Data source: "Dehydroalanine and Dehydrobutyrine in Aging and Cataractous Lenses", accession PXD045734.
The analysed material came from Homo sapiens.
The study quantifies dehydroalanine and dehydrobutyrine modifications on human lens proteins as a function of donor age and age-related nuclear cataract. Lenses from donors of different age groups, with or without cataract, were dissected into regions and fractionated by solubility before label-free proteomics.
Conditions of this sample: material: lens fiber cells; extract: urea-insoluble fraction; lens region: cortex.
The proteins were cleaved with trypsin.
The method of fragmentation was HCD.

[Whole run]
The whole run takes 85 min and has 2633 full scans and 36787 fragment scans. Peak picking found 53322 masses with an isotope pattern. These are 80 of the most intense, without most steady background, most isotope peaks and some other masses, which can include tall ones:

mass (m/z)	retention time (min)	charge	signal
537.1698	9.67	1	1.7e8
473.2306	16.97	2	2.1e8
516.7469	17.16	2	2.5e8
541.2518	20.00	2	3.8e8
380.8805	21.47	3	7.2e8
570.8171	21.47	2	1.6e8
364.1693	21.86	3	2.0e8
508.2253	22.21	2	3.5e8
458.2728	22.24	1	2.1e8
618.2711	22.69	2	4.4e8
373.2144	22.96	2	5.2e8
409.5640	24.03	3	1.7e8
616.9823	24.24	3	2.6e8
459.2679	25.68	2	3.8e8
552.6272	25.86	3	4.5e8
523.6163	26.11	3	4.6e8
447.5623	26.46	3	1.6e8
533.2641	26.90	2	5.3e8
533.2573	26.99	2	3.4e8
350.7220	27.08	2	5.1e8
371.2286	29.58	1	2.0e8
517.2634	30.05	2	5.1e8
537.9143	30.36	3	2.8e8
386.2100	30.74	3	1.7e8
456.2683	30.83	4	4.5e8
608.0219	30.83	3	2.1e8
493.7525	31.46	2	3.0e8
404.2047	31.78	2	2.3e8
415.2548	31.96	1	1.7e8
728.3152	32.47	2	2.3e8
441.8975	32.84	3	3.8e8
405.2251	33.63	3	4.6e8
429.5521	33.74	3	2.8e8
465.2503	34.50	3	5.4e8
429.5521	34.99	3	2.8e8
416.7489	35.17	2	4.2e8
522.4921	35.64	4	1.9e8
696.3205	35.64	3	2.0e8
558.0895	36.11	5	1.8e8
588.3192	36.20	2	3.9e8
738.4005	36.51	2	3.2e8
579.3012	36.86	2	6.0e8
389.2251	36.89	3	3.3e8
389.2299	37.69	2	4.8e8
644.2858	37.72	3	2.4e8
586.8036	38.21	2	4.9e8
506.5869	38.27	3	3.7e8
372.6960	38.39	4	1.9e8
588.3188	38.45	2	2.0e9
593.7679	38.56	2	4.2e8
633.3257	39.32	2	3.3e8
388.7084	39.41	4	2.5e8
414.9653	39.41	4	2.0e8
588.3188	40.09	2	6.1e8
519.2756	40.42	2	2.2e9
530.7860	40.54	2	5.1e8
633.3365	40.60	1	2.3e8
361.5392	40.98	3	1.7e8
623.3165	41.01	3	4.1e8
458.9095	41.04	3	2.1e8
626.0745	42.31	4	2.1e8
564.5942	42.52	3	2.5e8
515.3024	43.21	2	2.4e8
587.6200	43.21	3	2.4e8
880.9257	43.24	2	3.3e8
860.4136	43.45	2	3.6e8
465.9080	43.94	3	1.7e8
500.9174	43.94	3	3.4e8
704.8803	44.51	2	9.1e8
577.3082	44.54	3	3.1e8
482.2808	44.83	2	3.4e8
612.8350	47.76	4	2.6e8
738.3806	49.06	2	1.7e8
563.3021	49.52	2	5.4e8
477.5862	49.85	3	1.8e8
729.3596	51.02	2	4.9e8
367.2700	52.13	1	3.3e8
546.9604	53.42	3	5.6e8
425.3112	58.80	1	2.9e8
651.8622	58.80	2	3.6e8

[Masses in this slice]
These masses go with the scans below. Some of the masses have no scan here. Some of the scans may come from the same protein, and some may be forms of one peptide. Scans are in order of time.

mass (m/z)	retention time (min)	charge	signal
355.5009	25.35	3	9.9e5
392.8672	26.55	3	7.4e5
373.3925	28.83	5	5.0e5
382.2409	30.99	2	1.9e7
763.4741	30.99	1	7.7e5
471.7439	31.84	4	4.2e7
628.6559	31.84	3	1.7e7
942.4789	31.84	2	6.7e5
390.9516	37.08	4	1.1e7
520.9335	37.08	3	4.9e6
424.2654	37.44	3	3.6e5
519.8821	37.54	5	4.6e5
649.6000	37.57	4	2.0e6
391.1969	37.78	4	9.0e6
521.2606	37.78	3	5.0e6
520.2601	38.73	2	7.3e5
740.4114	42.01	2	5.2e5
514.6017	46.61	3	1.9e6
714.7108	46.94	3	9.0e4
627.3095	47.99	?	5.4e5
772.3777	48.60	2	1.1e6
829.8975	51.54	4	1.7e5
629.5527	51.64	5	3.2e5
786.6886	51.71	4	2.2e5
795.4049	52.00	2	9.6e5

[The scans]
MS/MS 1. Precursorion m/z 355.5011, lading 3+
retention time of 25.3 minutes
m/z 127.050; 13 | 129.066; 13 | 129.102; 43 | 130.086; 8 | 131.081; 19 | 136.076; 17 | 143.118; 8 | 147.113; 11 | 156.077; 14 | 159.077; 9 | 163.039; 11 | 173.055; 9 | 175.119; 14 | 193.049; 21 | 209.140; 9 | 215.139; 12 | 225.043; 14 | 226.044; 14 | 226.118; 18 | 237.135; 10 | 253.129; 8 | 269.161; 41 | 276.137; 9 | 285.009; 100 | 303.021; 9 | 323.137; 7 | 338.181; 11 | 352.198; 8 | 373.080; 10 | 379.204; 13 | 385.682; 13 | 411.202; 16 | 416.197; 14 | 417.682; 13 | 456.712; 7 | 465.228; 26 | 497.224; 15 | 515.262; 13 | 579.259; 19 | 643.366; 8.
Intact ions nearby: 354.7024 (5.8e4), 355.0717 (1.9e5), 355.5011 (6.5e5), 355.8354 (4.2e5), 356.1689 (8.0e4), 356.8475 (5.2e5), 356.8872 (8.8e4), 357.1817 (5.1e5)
Peptide: AGDNKYM(+15.99)HL
Chance of being right: 99%
Protein: Cystatin-A (CSTA, P01040)
Peak annotations: b2 (129.066), imm. Y (136.076), y2 (269.161), y3-CH4SO (352.198), y6-CH4SO 2+ (379.204), y6 2+ (411.202), y3 (416.197), y8-CH4SO 2+ (465.228), y8 2+ (497.224), y4-CH4SO (515.262), y4 (579.259)

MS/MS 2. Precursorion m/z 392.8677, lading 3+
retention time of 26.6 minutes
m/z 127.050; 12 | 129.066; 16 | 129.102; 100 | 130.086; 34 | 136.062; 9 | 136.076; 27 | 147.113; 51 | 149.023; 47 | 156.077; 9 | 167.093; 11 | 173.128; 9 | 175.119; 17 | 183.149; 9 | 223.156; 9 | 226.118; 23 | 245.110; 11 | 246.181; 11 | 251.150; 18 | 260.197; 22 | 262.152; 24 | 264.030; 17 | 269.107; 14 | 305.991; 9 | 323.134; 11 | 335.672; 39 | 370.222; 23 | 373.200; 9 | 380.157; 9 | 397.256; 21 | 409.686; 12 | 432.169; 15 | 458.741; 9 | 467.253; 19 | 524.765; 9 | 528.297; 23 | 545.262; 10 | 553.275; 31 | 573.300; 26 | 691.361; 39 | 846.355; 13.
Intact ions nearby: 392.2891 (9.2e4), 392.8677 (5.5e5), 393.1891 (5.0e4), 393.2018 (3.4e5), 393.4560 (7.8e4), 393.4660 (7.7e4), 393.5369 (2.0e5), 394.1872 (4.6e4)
Relative to scan 1, this peptide measures about 112.10 Da heavier. Shared peaks include that scan's b2. Shifted by that mass, divided by the ion's charge: scan 1's y3 to 528.297 (y4 here), y4 to 691.361 (y5 here), y6 2+ to 467.253 (y7 2+ here), y8 2+ to 553.275 (y9 2+ here).
Peptide: AGDNKYMHLK
Chance of being right: 99%
Protein: Cystatin-A (CSTA, P01040)
Peak annotations: b2 (129.066), y1-H2O (129.102), y1-NH3 (130.086), imm. Y (136.076), y1 (147.113), y2 (260.197), y3 (397.256), YMH internal (432.169), y7-NH3 2+ (458.741), y7 2+ (467.253), y8 2+ (524.765), y4 (528.297), y9 2+ (553.275), y5 (691.361)

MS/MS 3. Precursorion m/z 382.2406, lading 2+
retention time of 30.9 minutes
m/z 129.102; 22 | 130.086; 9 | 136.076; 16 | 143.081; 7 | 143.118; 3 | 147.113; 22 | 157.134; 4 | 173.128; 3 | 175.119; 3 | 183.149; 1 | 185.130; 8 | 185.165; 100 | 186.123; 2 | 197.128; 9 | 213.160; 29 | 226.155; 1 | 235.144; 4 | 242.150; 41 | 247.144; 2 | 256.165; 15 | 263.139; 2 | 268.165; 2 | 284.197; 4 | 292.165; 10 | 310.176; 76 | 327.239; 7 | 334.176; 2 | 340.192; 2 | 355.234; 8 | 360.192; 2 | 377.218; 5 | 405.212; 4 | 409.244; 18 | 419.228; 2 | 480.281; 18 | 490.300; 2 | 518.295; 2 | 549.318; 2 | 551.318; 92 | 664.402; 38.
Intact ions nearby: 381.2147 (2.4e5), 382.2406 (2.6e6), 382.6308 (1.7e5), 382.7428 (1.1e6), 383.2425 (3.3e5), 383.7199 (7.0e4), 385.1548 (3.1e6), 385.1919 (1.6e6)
Peptide: VLAAVYK
Chance of being right: 99%
Protein: Fructose-bisphosphate aldolase A (ALDOA, P04075) (or a close relative)
Peak annotations: y1-H2O (129.102), y1-NH3 (130.086), imm. Y (136.076), AA internal (143.081), y1 (147.113), LA-CO internal (157.134), LA internal (185.130), a2 (185.165), b2 (213.160), VY-CO internal (235.144), AAV internal (242.150), LAA internal (256.165), VY internal (263.139), b3 (284.197), y2-H2O (292.165), y2 (310.176), a4 (327.239), AVY internal (334.176), b4 (355.234), AAVY internal (405.212), y3 (409.244), y4 (480.281), y5 (551.318), y6 (664.402)

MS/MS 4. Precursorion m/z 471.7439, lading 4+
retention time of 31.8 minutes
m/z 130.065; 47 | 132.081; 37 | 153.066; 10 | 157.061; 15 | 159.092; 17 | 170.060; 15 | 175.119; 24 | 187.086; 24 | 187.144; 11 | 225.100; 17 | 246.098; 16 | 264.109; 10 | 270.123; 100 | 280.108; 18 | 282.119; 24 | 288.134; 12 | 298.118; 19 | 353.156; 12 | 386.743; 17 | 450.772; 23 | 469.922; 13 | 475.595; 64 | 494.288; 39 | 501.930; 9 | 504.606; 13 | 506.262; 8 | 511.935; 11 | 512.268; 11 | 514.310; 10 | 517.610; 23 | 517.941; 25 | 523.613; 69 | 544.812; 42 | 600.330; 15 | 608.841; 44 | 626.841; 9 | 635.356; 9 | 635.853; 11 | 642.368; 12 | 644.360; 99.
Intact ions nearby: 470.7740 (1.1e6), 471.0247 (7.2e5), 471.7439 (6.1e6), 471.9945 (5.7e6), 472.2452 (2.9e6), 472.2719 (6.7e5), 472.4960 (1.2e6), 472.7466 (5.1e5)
Peptide: EWGSHAQTSQIQSIRR
Chance of being right: 99%
Protein: Beta-crystallin A3 (CRYBA1, P05813)
Peak annotations: imm. W (159.092), y1 (175.119), SH internal (225.100), GSH-H2O internal (264.109), GSH internal (282.119), a2 (288.134), b2-H2O (298.118), GSHA internal (353.156), y6 2+ (386.743), y7 2+ (450.772), y12 3+ (475.595), y8 2+ (494.288), y13 3+ (504.606), y4-NH3 (514.310), y14 3+ (523.613), y9 2+ (544.812), y10-NH3 2+ (600.330), y10 2+ (608.841), y11-H2O 2+ (635.356), y11-NH3 2+ (635.853), y5-NH3 (642.368), y11 2+ (644.360)

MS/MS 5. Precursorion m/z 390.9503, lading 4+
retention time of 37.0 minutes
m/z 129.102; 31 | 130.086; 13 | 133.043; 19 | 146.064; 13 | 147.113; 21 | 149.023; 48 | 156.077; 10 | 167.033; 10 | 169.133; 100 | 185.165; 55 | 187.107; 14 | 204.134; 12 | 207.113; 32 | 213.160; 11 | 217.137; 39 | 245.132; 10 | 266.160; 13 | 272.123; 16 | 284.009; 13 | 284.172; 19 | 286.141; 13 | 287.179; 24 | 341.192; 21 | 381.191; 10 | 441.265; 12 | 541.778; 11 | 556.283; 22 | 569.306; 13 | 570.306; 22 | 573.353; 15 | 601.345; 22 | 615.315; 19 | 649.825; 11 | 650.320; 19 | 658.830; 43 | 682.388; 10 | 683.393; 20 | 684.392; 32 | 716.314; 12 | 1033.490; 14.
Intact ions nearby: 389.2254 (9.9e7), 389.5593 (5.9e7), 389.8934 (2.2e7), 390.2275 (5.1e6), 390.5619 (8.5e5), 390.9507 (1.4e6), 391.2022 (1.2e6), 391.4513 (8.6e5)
Peptide: LMSFRPIC(+57.02)SANHK
Chance of being right: 99%
Protein: Beta-crystallin A3 (CRYBA1, P05813)
Peak annotations: y1-H2O (129.102), y1-NH3 (130.086), imm. C(cam) (133.043), y1 (147.113), a2 (217.137), b2 (245.132), y2-H2O (266.160), y2 (284.172), y3-NH3 (381.191), y9 2+ (541.778), y5 (556.283), y10 2+ (615.315), y11-H2O 2+ (649.825), y11-NH3 2+ (650.320), y11 2+ (658.830), y6 (716.314)

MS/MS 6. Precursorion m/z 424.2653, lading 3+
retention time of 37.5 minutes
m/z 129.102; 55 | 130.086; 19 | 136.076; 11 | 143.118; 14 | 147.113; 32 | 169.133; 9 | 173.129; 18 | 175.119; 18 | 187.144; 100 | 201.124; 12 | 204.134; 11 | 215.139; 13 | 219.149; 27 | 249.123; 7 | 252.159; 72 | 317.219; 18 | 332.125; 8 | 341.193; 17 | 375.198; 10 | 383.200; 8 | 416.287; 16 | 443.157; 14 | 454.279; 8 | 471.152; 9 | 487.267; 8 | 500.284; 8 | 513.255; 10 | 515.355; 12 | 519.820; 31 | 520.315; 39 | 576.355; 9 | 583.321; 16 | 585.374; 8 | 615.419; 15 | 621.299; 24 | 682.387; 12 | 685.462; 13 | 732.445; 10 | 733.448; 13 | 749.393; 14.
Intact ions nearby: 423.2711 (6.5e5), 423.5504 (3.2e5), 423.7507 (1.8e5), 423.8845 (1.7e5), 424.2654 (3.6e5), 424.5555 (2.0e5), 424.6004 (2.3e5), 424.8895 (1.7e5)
Peptide: TIQDKGIVVGIK
Chance of being right: 99%
Protein: Fructose-bisphosphate aldolase C (ALDOC, P09972)
Peak annotations: y1-H2O (129.102), y1-NH3 (130.086), y1 (147.113), a2 (187.144), b2 (215.139), y3 (317.219), y4 (416.287), y5 (515.355), y10-H2O 2+ (519.820), y10-NH3 2+ (520.315), y11-H2O 2+ (576.355), y7 (685.462)

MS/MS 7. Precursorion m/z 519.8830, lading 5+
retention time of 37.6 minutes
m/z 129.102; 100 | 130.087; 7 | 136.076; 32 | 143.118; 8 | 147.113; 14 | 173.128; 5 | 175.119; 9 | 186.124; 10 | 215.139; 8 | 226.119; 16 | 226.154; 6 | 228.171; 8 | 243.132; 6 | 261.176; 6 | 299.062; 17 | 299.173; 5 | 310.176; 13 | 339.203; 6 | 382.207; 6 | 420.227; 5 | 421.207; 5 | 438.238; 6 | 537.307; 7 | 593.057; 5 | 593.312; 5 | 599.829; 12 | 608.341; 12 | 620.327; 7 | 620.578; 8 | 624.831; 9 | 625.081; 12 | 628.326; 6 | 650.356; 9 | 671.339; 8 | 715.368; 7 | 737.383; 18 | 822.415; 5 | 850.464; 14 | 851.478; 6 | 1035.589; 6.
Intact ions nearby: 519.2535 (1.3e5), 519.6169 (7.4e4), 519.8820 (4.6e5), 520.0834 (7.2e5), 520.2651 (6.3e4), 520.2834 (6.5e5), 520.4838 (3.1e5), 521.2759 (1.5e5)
Peptide: VKPQLEEKTNETYGKLEAVQYK
Chance of being right: 99%
Protein: Cystatin-A (CSTA, P01040)
Peak annotations: y1-H2O (129.102), y1-NH3 (130.087), imm. Y (136.076), y1 (147.113), b2 (228.171), AVQ internal (299.173), y2 (310.176), b6-H2O 2+ (339.203), y3-H2O (420.227), y3-NH3 (421.207), y3 (438.238), y4 (537.307), y10 2+ (599.829), y5 (608.341), b16 3+ (620.327), y11 2+ (650.356), y6 (737.383), y14 2+ (822.415), y7 (850.464), y9 (1035.589)

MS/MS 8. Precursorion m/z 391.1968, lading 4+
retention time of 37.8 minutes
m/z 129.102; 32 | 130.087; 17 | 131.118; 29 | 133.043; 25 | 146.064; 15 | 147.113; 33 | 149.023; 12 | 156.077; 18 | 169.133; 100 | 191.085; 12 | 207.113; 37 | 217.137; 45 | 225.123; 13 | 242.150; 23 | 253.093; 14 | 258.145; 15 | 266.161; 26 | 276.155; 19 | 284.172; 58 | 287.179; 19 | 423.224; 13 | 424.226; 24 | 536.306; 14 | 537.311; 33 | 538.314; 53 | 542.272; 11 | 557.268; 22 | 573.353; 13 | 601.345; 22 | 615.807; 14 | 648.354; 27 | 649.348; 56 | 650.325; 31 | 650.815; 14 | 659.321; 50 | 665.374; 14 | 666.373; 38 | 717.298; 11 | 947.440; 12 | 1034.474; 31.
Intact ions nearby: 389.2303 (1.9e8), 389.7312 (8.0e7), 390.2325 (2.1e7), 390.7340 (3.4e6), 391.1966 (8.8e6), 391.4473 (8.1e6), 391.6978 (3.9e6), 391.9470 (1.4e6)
Compared with scan 5, the neutral mass is about 0.99 Da heavier. Shared peaks include scan 5's y1 and y2. Moved by the same mass, divided by the ion's charge: scan 5's y5 to 557.268, y6 to 717.298, y9 2+ to 542.272, y10 2+ to 615.807, y11 2+ to 659.321.
Peptide: LMSFRPIC(+57.02)SAN(+0.98)HK
Chance of being right: 98%
Protein: Beta-crystallin A3 (CRYBA1, P05813)
Peak annotations: y1-H2O (129.102), y1-NH3 (130.087), imm. C(cam) (133.043), y1 (147.113), a2 (217.137), y2-H2O (266.161), y2 (284.172), y9 2+ (542.272), y5 (557.268), y10 2+ (615.807), y11-NH3 2+ (650.815), y11 2+ (659.321), y6 (717.298)

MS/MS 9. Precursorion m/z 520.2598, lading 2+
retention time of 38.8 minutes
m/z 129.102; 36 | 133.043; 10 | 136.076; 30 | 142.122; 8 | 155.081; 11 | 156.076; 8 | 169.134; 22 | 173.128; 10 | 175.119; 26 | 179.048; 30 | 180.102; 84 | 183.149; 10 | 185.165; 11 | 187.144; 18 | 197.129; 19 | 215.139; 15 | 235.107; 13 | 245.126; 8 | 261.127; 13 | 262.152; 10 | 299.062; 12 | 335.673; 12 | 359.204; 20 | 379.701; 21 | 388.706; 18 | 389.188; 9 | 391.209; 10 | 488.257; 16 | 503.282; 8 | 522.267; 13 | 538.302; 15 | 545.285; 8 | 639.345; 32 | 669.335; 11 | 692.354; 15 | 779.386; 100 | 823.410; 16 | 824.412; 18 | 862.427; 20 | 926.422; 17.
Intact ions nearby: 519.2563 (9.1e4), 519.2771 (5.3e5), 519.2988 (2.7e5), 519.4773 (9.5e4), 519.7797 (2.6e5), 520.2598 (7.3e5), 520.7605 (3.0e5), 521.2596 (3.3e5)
Peptide: LM(+15.99)SFRPIC(+57.02)
Chance of being right: 99%
Protein: Beta-crystallin A3 (CRYBA1, P05813)
Peak annotations: imm. C(cam) (133.043), y1 (179.048), b2-CH4SO (197.129), b2 (261.127), y3 (389.188), SFR internal (391.209), precursor-CH4SO 2+ (488.257), y4 (545.285), y5 (692.354), y6 (779.386), y7-CH4SO (862.427), y7 (926.422)

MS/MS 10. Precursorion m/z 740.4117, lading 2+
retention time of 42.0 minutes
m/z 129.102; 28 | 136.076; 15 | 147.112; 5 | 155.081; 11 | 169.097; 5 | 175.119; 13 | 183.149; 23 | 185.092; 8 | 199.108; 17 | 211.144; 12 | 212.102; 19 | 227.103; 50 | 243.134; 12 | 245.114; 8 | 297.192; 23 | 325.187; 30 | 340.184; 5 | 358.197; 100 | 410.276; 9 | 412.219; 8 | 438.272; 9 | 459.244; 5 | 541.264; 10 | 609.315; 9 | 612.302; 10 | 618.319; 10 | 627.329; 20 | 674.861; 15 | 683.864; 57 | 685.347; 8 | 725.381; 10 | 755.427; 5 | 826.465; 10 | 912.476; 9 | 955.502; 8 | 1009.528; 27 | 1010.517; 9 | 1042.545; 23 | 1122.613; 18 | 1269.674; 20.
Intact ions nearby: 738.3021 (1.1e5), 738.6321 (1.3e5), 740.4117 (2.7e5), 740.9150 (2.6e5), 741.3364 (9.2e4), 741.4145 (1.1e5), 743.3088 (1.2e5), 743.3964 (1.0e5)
Peptide: IPGGLSEAKPATPEI
Chance of being right: 99%
Protein: Cystatin-A (CSTA, P01040)
Peak annotations: PG internal (155.081), PA internal (169.097), a2 (183.149), TP internal (199.108), b2 (211.144), PGG internal (212.102), PE internal (227.103), y2-H2O (243.134), a4 (297.192), b4 (325.187), y3-H2O (340.184), y3 (358.197), a5 (410.276), PGGLS internal (412.219), b5 (438.272), y4 (459.244), PGGLSE internal (541.264), y6-H2O (609.315), y6 (627.329), b14 2+ (674.861), y14 2+ (683.864), b8 (725.381), y7 (755.427), y8 (826.465), y9 (955.502), y10 (1042.545), b12 (1122.613), y13 (1269.674)

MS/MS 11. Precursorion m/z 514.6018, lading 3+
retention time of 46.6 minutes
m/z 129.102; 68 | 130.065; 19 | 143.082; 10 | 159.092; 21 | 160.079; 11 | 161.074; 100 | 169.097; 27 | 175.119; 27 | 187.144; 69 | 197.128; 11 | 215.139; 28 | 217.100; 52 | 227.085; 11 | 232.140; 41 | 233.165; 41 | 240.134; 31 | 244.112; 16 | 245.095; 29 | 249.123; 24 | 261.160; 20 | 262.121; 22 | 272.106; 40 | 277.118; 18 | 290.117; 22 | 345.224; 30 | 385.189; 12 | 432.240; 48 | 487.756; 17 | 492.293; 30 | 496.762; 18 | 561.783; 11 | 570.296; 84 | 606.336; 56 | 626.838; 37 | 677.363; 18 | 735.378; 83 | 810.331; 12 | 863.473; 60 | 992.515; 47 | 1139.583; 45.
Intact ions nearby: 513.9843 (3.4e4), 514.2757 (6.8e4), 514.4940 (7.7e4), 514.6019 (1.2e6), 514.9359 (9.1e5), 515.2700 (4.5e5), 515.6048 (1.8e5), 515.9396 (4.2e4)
Peptide: (+57.02)-MTIFEKENFIGR
Chance of being right: 70%
Other contenders: M(+57.02)TIFEKENFIGR 15%
Same sequence; the site is what is uncertain.
Protein: Beta-crystallin A3 (CRYBA1, P05813)
Peak annotations under the best match: a1 (161.074), y1 (175.119), TI-CO internal (187.144), TI-H2O internal (197.128), TI internal (215.139), y2 (232.140), IF-CO internal (233.165), FE-CO internal (249.123), IF internal (261.160), a2 (262.121), b2-H2O (272.106), FE internal (277.118), b2 (290.117), y3 (345.224), b3-H2O (385.189), y7 2+ (432.240), y8-H2O 2+ (487.756), y4 (492.293), y8 2+ (496.762), y9-NH3 2+ (561.783), y9 2+ (570.296), y5 (606.336), y10 2+ (626.838), y11 2+ (677.363), y6 (735.378), y7 (863.473), y8 (992.515), y9 (1139.583)

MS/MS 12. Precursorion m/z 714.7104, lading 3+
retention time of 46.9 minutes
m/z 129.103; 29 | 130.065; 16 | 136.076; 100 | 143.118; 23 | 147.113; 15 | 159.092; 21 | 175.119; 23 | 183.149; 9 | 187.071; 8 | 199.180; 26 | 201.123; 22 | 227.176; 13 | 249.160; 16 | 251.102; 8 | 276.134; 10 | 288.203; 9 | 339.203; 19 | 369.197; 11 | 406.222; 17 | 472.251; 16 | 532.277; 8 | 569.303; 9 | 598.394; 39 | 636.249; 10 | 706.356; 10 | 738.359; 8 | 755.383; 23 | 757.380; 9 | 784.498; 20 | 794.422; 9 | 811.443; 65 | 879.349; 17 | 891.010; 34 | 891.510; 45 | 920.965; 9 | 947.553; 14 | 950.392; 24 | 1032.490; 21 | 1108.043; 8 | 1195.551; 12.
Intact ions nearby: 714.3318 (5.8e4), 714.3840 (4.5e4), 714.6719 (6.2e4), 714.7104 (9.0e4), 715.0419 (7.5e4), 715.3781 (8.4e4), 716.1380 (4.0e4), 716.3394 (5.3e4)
Peptide: QRQNLDYNYYSVPIQIK
Chance of being right: 90%
Protein: Desmocollin-1 (DSC1, Q08554), a common contaminant
Peak annotations: y1-H2O (129.103), imm. Y (136.076), y1 (147.113), PIQ internal (339.203), y5 (598.394), b6-NH3 (738.359), b6 (755.383), y7 (784.498), y15-NH3 2+ (920.965), y8 (947.553), b8 (1032.490), b9 (1195.551)

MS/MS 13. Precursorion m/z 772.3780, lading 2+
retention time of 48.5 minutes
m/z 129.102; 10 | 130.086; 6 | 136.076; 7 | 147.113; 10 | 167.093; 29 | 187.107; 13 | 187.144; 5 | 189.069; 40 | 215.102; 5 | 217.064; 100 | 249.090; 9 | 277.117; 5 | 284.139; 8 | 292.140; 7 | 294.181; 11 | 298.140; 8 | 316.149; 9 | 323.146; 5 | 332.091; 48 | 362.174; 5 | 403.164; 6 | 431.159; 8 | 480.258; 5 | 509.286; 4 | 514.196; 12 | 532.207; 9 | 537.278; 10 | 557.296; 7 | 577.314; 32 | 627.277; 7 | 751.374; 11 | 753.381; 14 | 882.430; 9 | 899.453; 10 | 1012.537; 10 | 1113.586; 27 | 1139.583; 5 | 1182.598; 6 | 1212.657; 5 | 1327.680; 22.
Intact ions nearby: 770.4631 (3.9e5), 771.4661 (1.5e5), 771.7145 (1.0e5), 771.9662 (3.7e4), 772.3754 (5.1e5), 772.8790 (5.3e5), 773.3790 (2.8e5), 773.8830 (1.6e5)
Peptide: no peptide assigned

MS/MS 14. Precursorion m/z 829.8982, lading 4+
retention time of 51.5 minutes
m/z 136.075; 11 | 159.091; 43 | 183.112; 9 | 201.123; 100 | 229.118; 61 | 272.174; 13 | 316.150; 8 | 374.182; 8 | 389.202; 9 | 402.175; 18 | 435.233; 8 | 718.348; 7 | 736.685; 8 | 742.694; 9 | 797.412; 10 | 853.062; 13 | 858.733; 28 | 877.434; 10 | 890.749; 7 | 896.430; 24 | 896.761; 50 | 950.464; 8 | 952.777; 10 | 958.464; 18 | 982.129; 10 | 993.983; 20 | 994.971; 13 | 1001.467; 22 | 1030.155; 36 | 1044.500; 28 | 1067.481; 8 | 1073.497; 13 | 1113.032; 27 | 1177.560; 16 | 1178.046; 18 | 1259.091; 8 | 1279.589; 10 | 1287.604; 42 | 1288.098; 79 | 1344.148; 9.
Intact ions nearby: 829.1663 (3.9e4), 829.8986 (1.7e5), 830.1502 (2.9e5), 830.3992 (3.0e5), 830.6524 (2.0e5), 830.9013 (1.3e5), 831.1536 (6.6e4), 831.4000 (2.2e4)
Peptide: VESGAWIGYEHTSFC(+57.02)GQQFILERGEYPR
Chance of being right: 99%
Protein: Beta-crystallin A3 (CRYBA1, P05813)
Peak annotations: imm. Y (136.075), imm. W (159.091), a2 (201.123), b2 (229.118), y2 (272.174), b3 (316.150), y6 2+ (389.202), SGAW internal (402.175), y3 (435.233), y21 3+ (858.733), y22 3+ (896.430), y22 3+ 13C (896.761), y15 2+ (950.464), y23 3+ (958.464), y24 3+ (982.129), y16 2+ (993.983), y26 3+ (1030.155), y17 2+ (1044.500), y18 2+ (1113.032), y19 2+ (1177.560), y20 2+ (1259.091), y21 2+ (1287.604), y21 2+ 13C (1288.098), y22 2+ (1344.148)

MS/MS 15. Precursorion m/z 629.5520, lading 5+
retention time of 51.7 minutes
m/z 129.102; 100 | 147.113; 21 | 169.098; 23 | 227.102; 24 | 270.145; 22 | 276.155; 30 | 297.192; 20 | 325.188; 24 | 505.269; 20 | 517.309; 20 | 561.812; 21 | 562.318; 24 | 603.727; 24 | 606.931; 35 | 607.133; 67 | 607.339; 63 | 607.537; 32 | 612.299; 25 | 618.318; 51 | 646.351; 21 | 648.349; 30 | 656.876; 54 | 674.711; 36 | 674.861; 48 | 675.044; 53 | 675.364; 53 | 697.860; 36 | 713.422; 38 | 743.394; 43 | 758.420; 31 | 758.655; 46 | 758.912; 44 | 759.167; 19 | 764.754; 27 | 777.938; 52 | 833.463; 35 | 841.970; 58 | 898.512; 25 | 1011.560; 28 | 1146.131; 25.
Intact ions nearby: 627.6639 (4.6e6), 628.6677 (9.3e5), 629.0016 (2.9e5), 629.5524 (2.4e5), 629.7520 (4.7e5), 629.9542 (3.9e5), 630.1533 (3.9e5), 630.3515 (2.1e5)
Peptide: IPGGLSEAKPATPEIQEIVDKVKPQLEEK
Chance of being right: 99%
Protein: Cystatin-A (CSTA, P01040)
Peak annotations: y1-H2O (129.102), y1 (147.113), PA internal (169.098), PE internal (227.102), PAT internal (270.145), y2 (276.155), a4 (297.192), b4 (325.188), b12 2+ (561.812), b12 2+ 13C (562.318), y28 5+ (606.931), y28 5+ 13C (607.133), y10 2+ (607.339), y5 (646.351), y11 2+ (656.876), y17 3+ (674.711), b14 2+ (674.861), y17 3+ 13C (675.044), b14 2+ 13C (675.364), y12 2+ (713.422), y6 (743.394), b22 3+ (758.420), y13 2+ (777.938), b24 3+ (833.463), y14 2+ (841.970), y15 2+ (898.512), y17 2+ (1011.560), y20 2+ (1146.131)

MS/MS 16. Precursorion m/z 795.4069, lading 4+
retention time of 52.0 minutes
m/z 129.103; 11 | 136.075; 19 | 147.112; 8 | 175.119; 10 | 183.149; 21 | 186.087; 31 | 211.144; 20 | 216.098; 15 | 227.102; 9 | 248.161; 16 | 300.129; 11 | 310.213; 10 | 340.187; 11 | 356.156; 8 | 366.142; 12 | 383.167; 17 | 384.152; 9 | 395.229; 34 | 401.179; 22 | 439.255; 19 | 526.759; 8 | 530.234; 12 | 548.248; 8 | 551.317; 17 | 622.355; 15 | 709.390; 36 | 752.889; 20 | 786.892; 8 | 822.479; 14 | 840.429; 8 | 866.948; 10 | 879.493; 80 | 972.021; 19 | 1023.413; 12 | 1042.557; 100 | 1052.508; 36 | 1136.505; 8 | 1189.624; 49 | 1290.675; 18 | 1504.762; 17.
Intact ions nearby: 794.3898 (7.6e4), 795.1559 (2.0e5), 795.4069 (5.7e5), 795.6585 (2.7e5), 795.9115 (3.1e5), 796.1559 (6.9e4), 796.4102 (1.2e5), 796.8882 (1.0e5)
Peptide: YASIC(+57.02)QQ(+0.98)NGIVPIVEPEILPDGDHDLKR with an M+1 precursor
Chance of being right: 45%
Other contenders: YASIC(+57.02)Q(+0.98)QNGIVPIVEPEILPDGDHDLKR with an M+1 precursor 45%
Protein: Fructose-bisphosphate aldolase A (ALDOA, P04075) (or a close relative)
Peak annotations under the best match: imm. Y (136.075), y1 (175.119), IVP internal (310.213), PEI internal (340.187), PIVE internal (439.255), y9 2+ (526.759), y13 2+ (752.889), y7 (840.429), y15 2+ (866.948), y17 2+ (972.021), b9 (1023.413), y9 (1052.508), b10 (1136.505), y13 (1504.762)

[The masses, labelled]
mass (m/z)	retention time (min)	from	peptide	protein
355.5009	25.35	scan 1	AGDNKYM(+15.99)HL	CSTA
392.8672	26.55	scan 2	AGDNKYMHLK	CSTA
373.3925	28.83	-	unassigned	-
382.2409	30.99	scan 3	VLAAVYK	ALDOA (or a close relative)
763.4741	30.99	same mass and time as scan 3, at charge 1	VLAAVYK	ALDOA (or a close relative)
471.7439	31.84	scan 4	EWGSHAQTSQIQSIRR	CRYBA1
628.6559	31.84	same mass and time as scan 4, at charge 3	EWGSHAQTSQIQSIRR	CRYBA1
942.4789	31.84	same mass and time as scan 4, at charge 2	EWGSHAQTSQIQSIRR	CRYBA1
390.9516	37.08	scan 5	LMSFRPIC(+57.02)SANHK	CRYBA1
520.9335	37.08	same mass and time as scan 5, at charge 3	LMSFRPIC(+57.02)SANHK	CRYBA1
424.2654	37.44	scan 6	TIQDKGIVVGIK	ALDOC
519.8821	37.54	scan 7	VKPQLEEKTNETYGKLEAVQYK	CSTA
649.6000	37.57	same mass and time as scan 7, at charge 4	VKPQLEEKTNETYGKLEAVQYK	CSTA
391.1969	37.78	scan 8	LMSFRPIC(+57.02)SAN(+0.98)HK	CRYBA1
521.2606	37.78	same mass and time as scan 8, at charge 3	LMSFRPIC(+57.02)SAN(+0.98)HK	CRYBA1
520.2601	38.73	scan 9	LM(+15.99)SFRPIC(+57.02)	CRYBA1
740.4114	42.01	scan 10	IPGGLSEAKPATPEI	CSTA
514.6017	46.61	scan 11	(+57.02)-MTIFEKENFIGR (site uncertain)	CRYBA1
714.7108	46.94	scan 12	QRQNLDYNYYSVPIQIK	DSC1, a contaminant
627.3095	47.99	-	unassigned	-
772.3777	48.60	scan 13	unassigned	-
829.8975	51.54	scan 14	VESGAWIGYEHTSFC(+57.02)GQQFILERGEYPR	CRYBA1
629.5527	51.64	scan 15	IPGGLSEAKPATPEIQEIVDKVKPQLEEK	CSTA
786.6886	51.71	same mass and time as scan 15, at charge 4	IPGGLSEAKPATPEIQEIVDKVKPQLEEK	CSTA
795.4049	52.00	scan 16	YASIC(+57.02)QQ(+0.98)NGIVPIVEPEILPDGDHDLKR with an M+1 precursor (uncertain)	ALDOA (or a close relative)

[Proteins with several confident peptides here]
- Scans 1, 2, 7, 10 and 15: 5 peptides of Cystatin-A (CSTA, P01040). These scans cover residues 2-44 and 59-68 of its 98 residues.
- Scans 3 and 16: 2 peptides of Fructose-bisphosphate aldolase A (ALDOA, P04075). These scans cover residues 174-201 and 209-215 of its 364 residues. Each could also come from a close relative.
- Scans 4, 5, 8, 9, 11 and 14: 5 peptides of Beta-crystallin A3 (CRYBA1, P05813). These scans cover residues 68-95, 110-122, 126-137 and 197-212 of its 215 residues.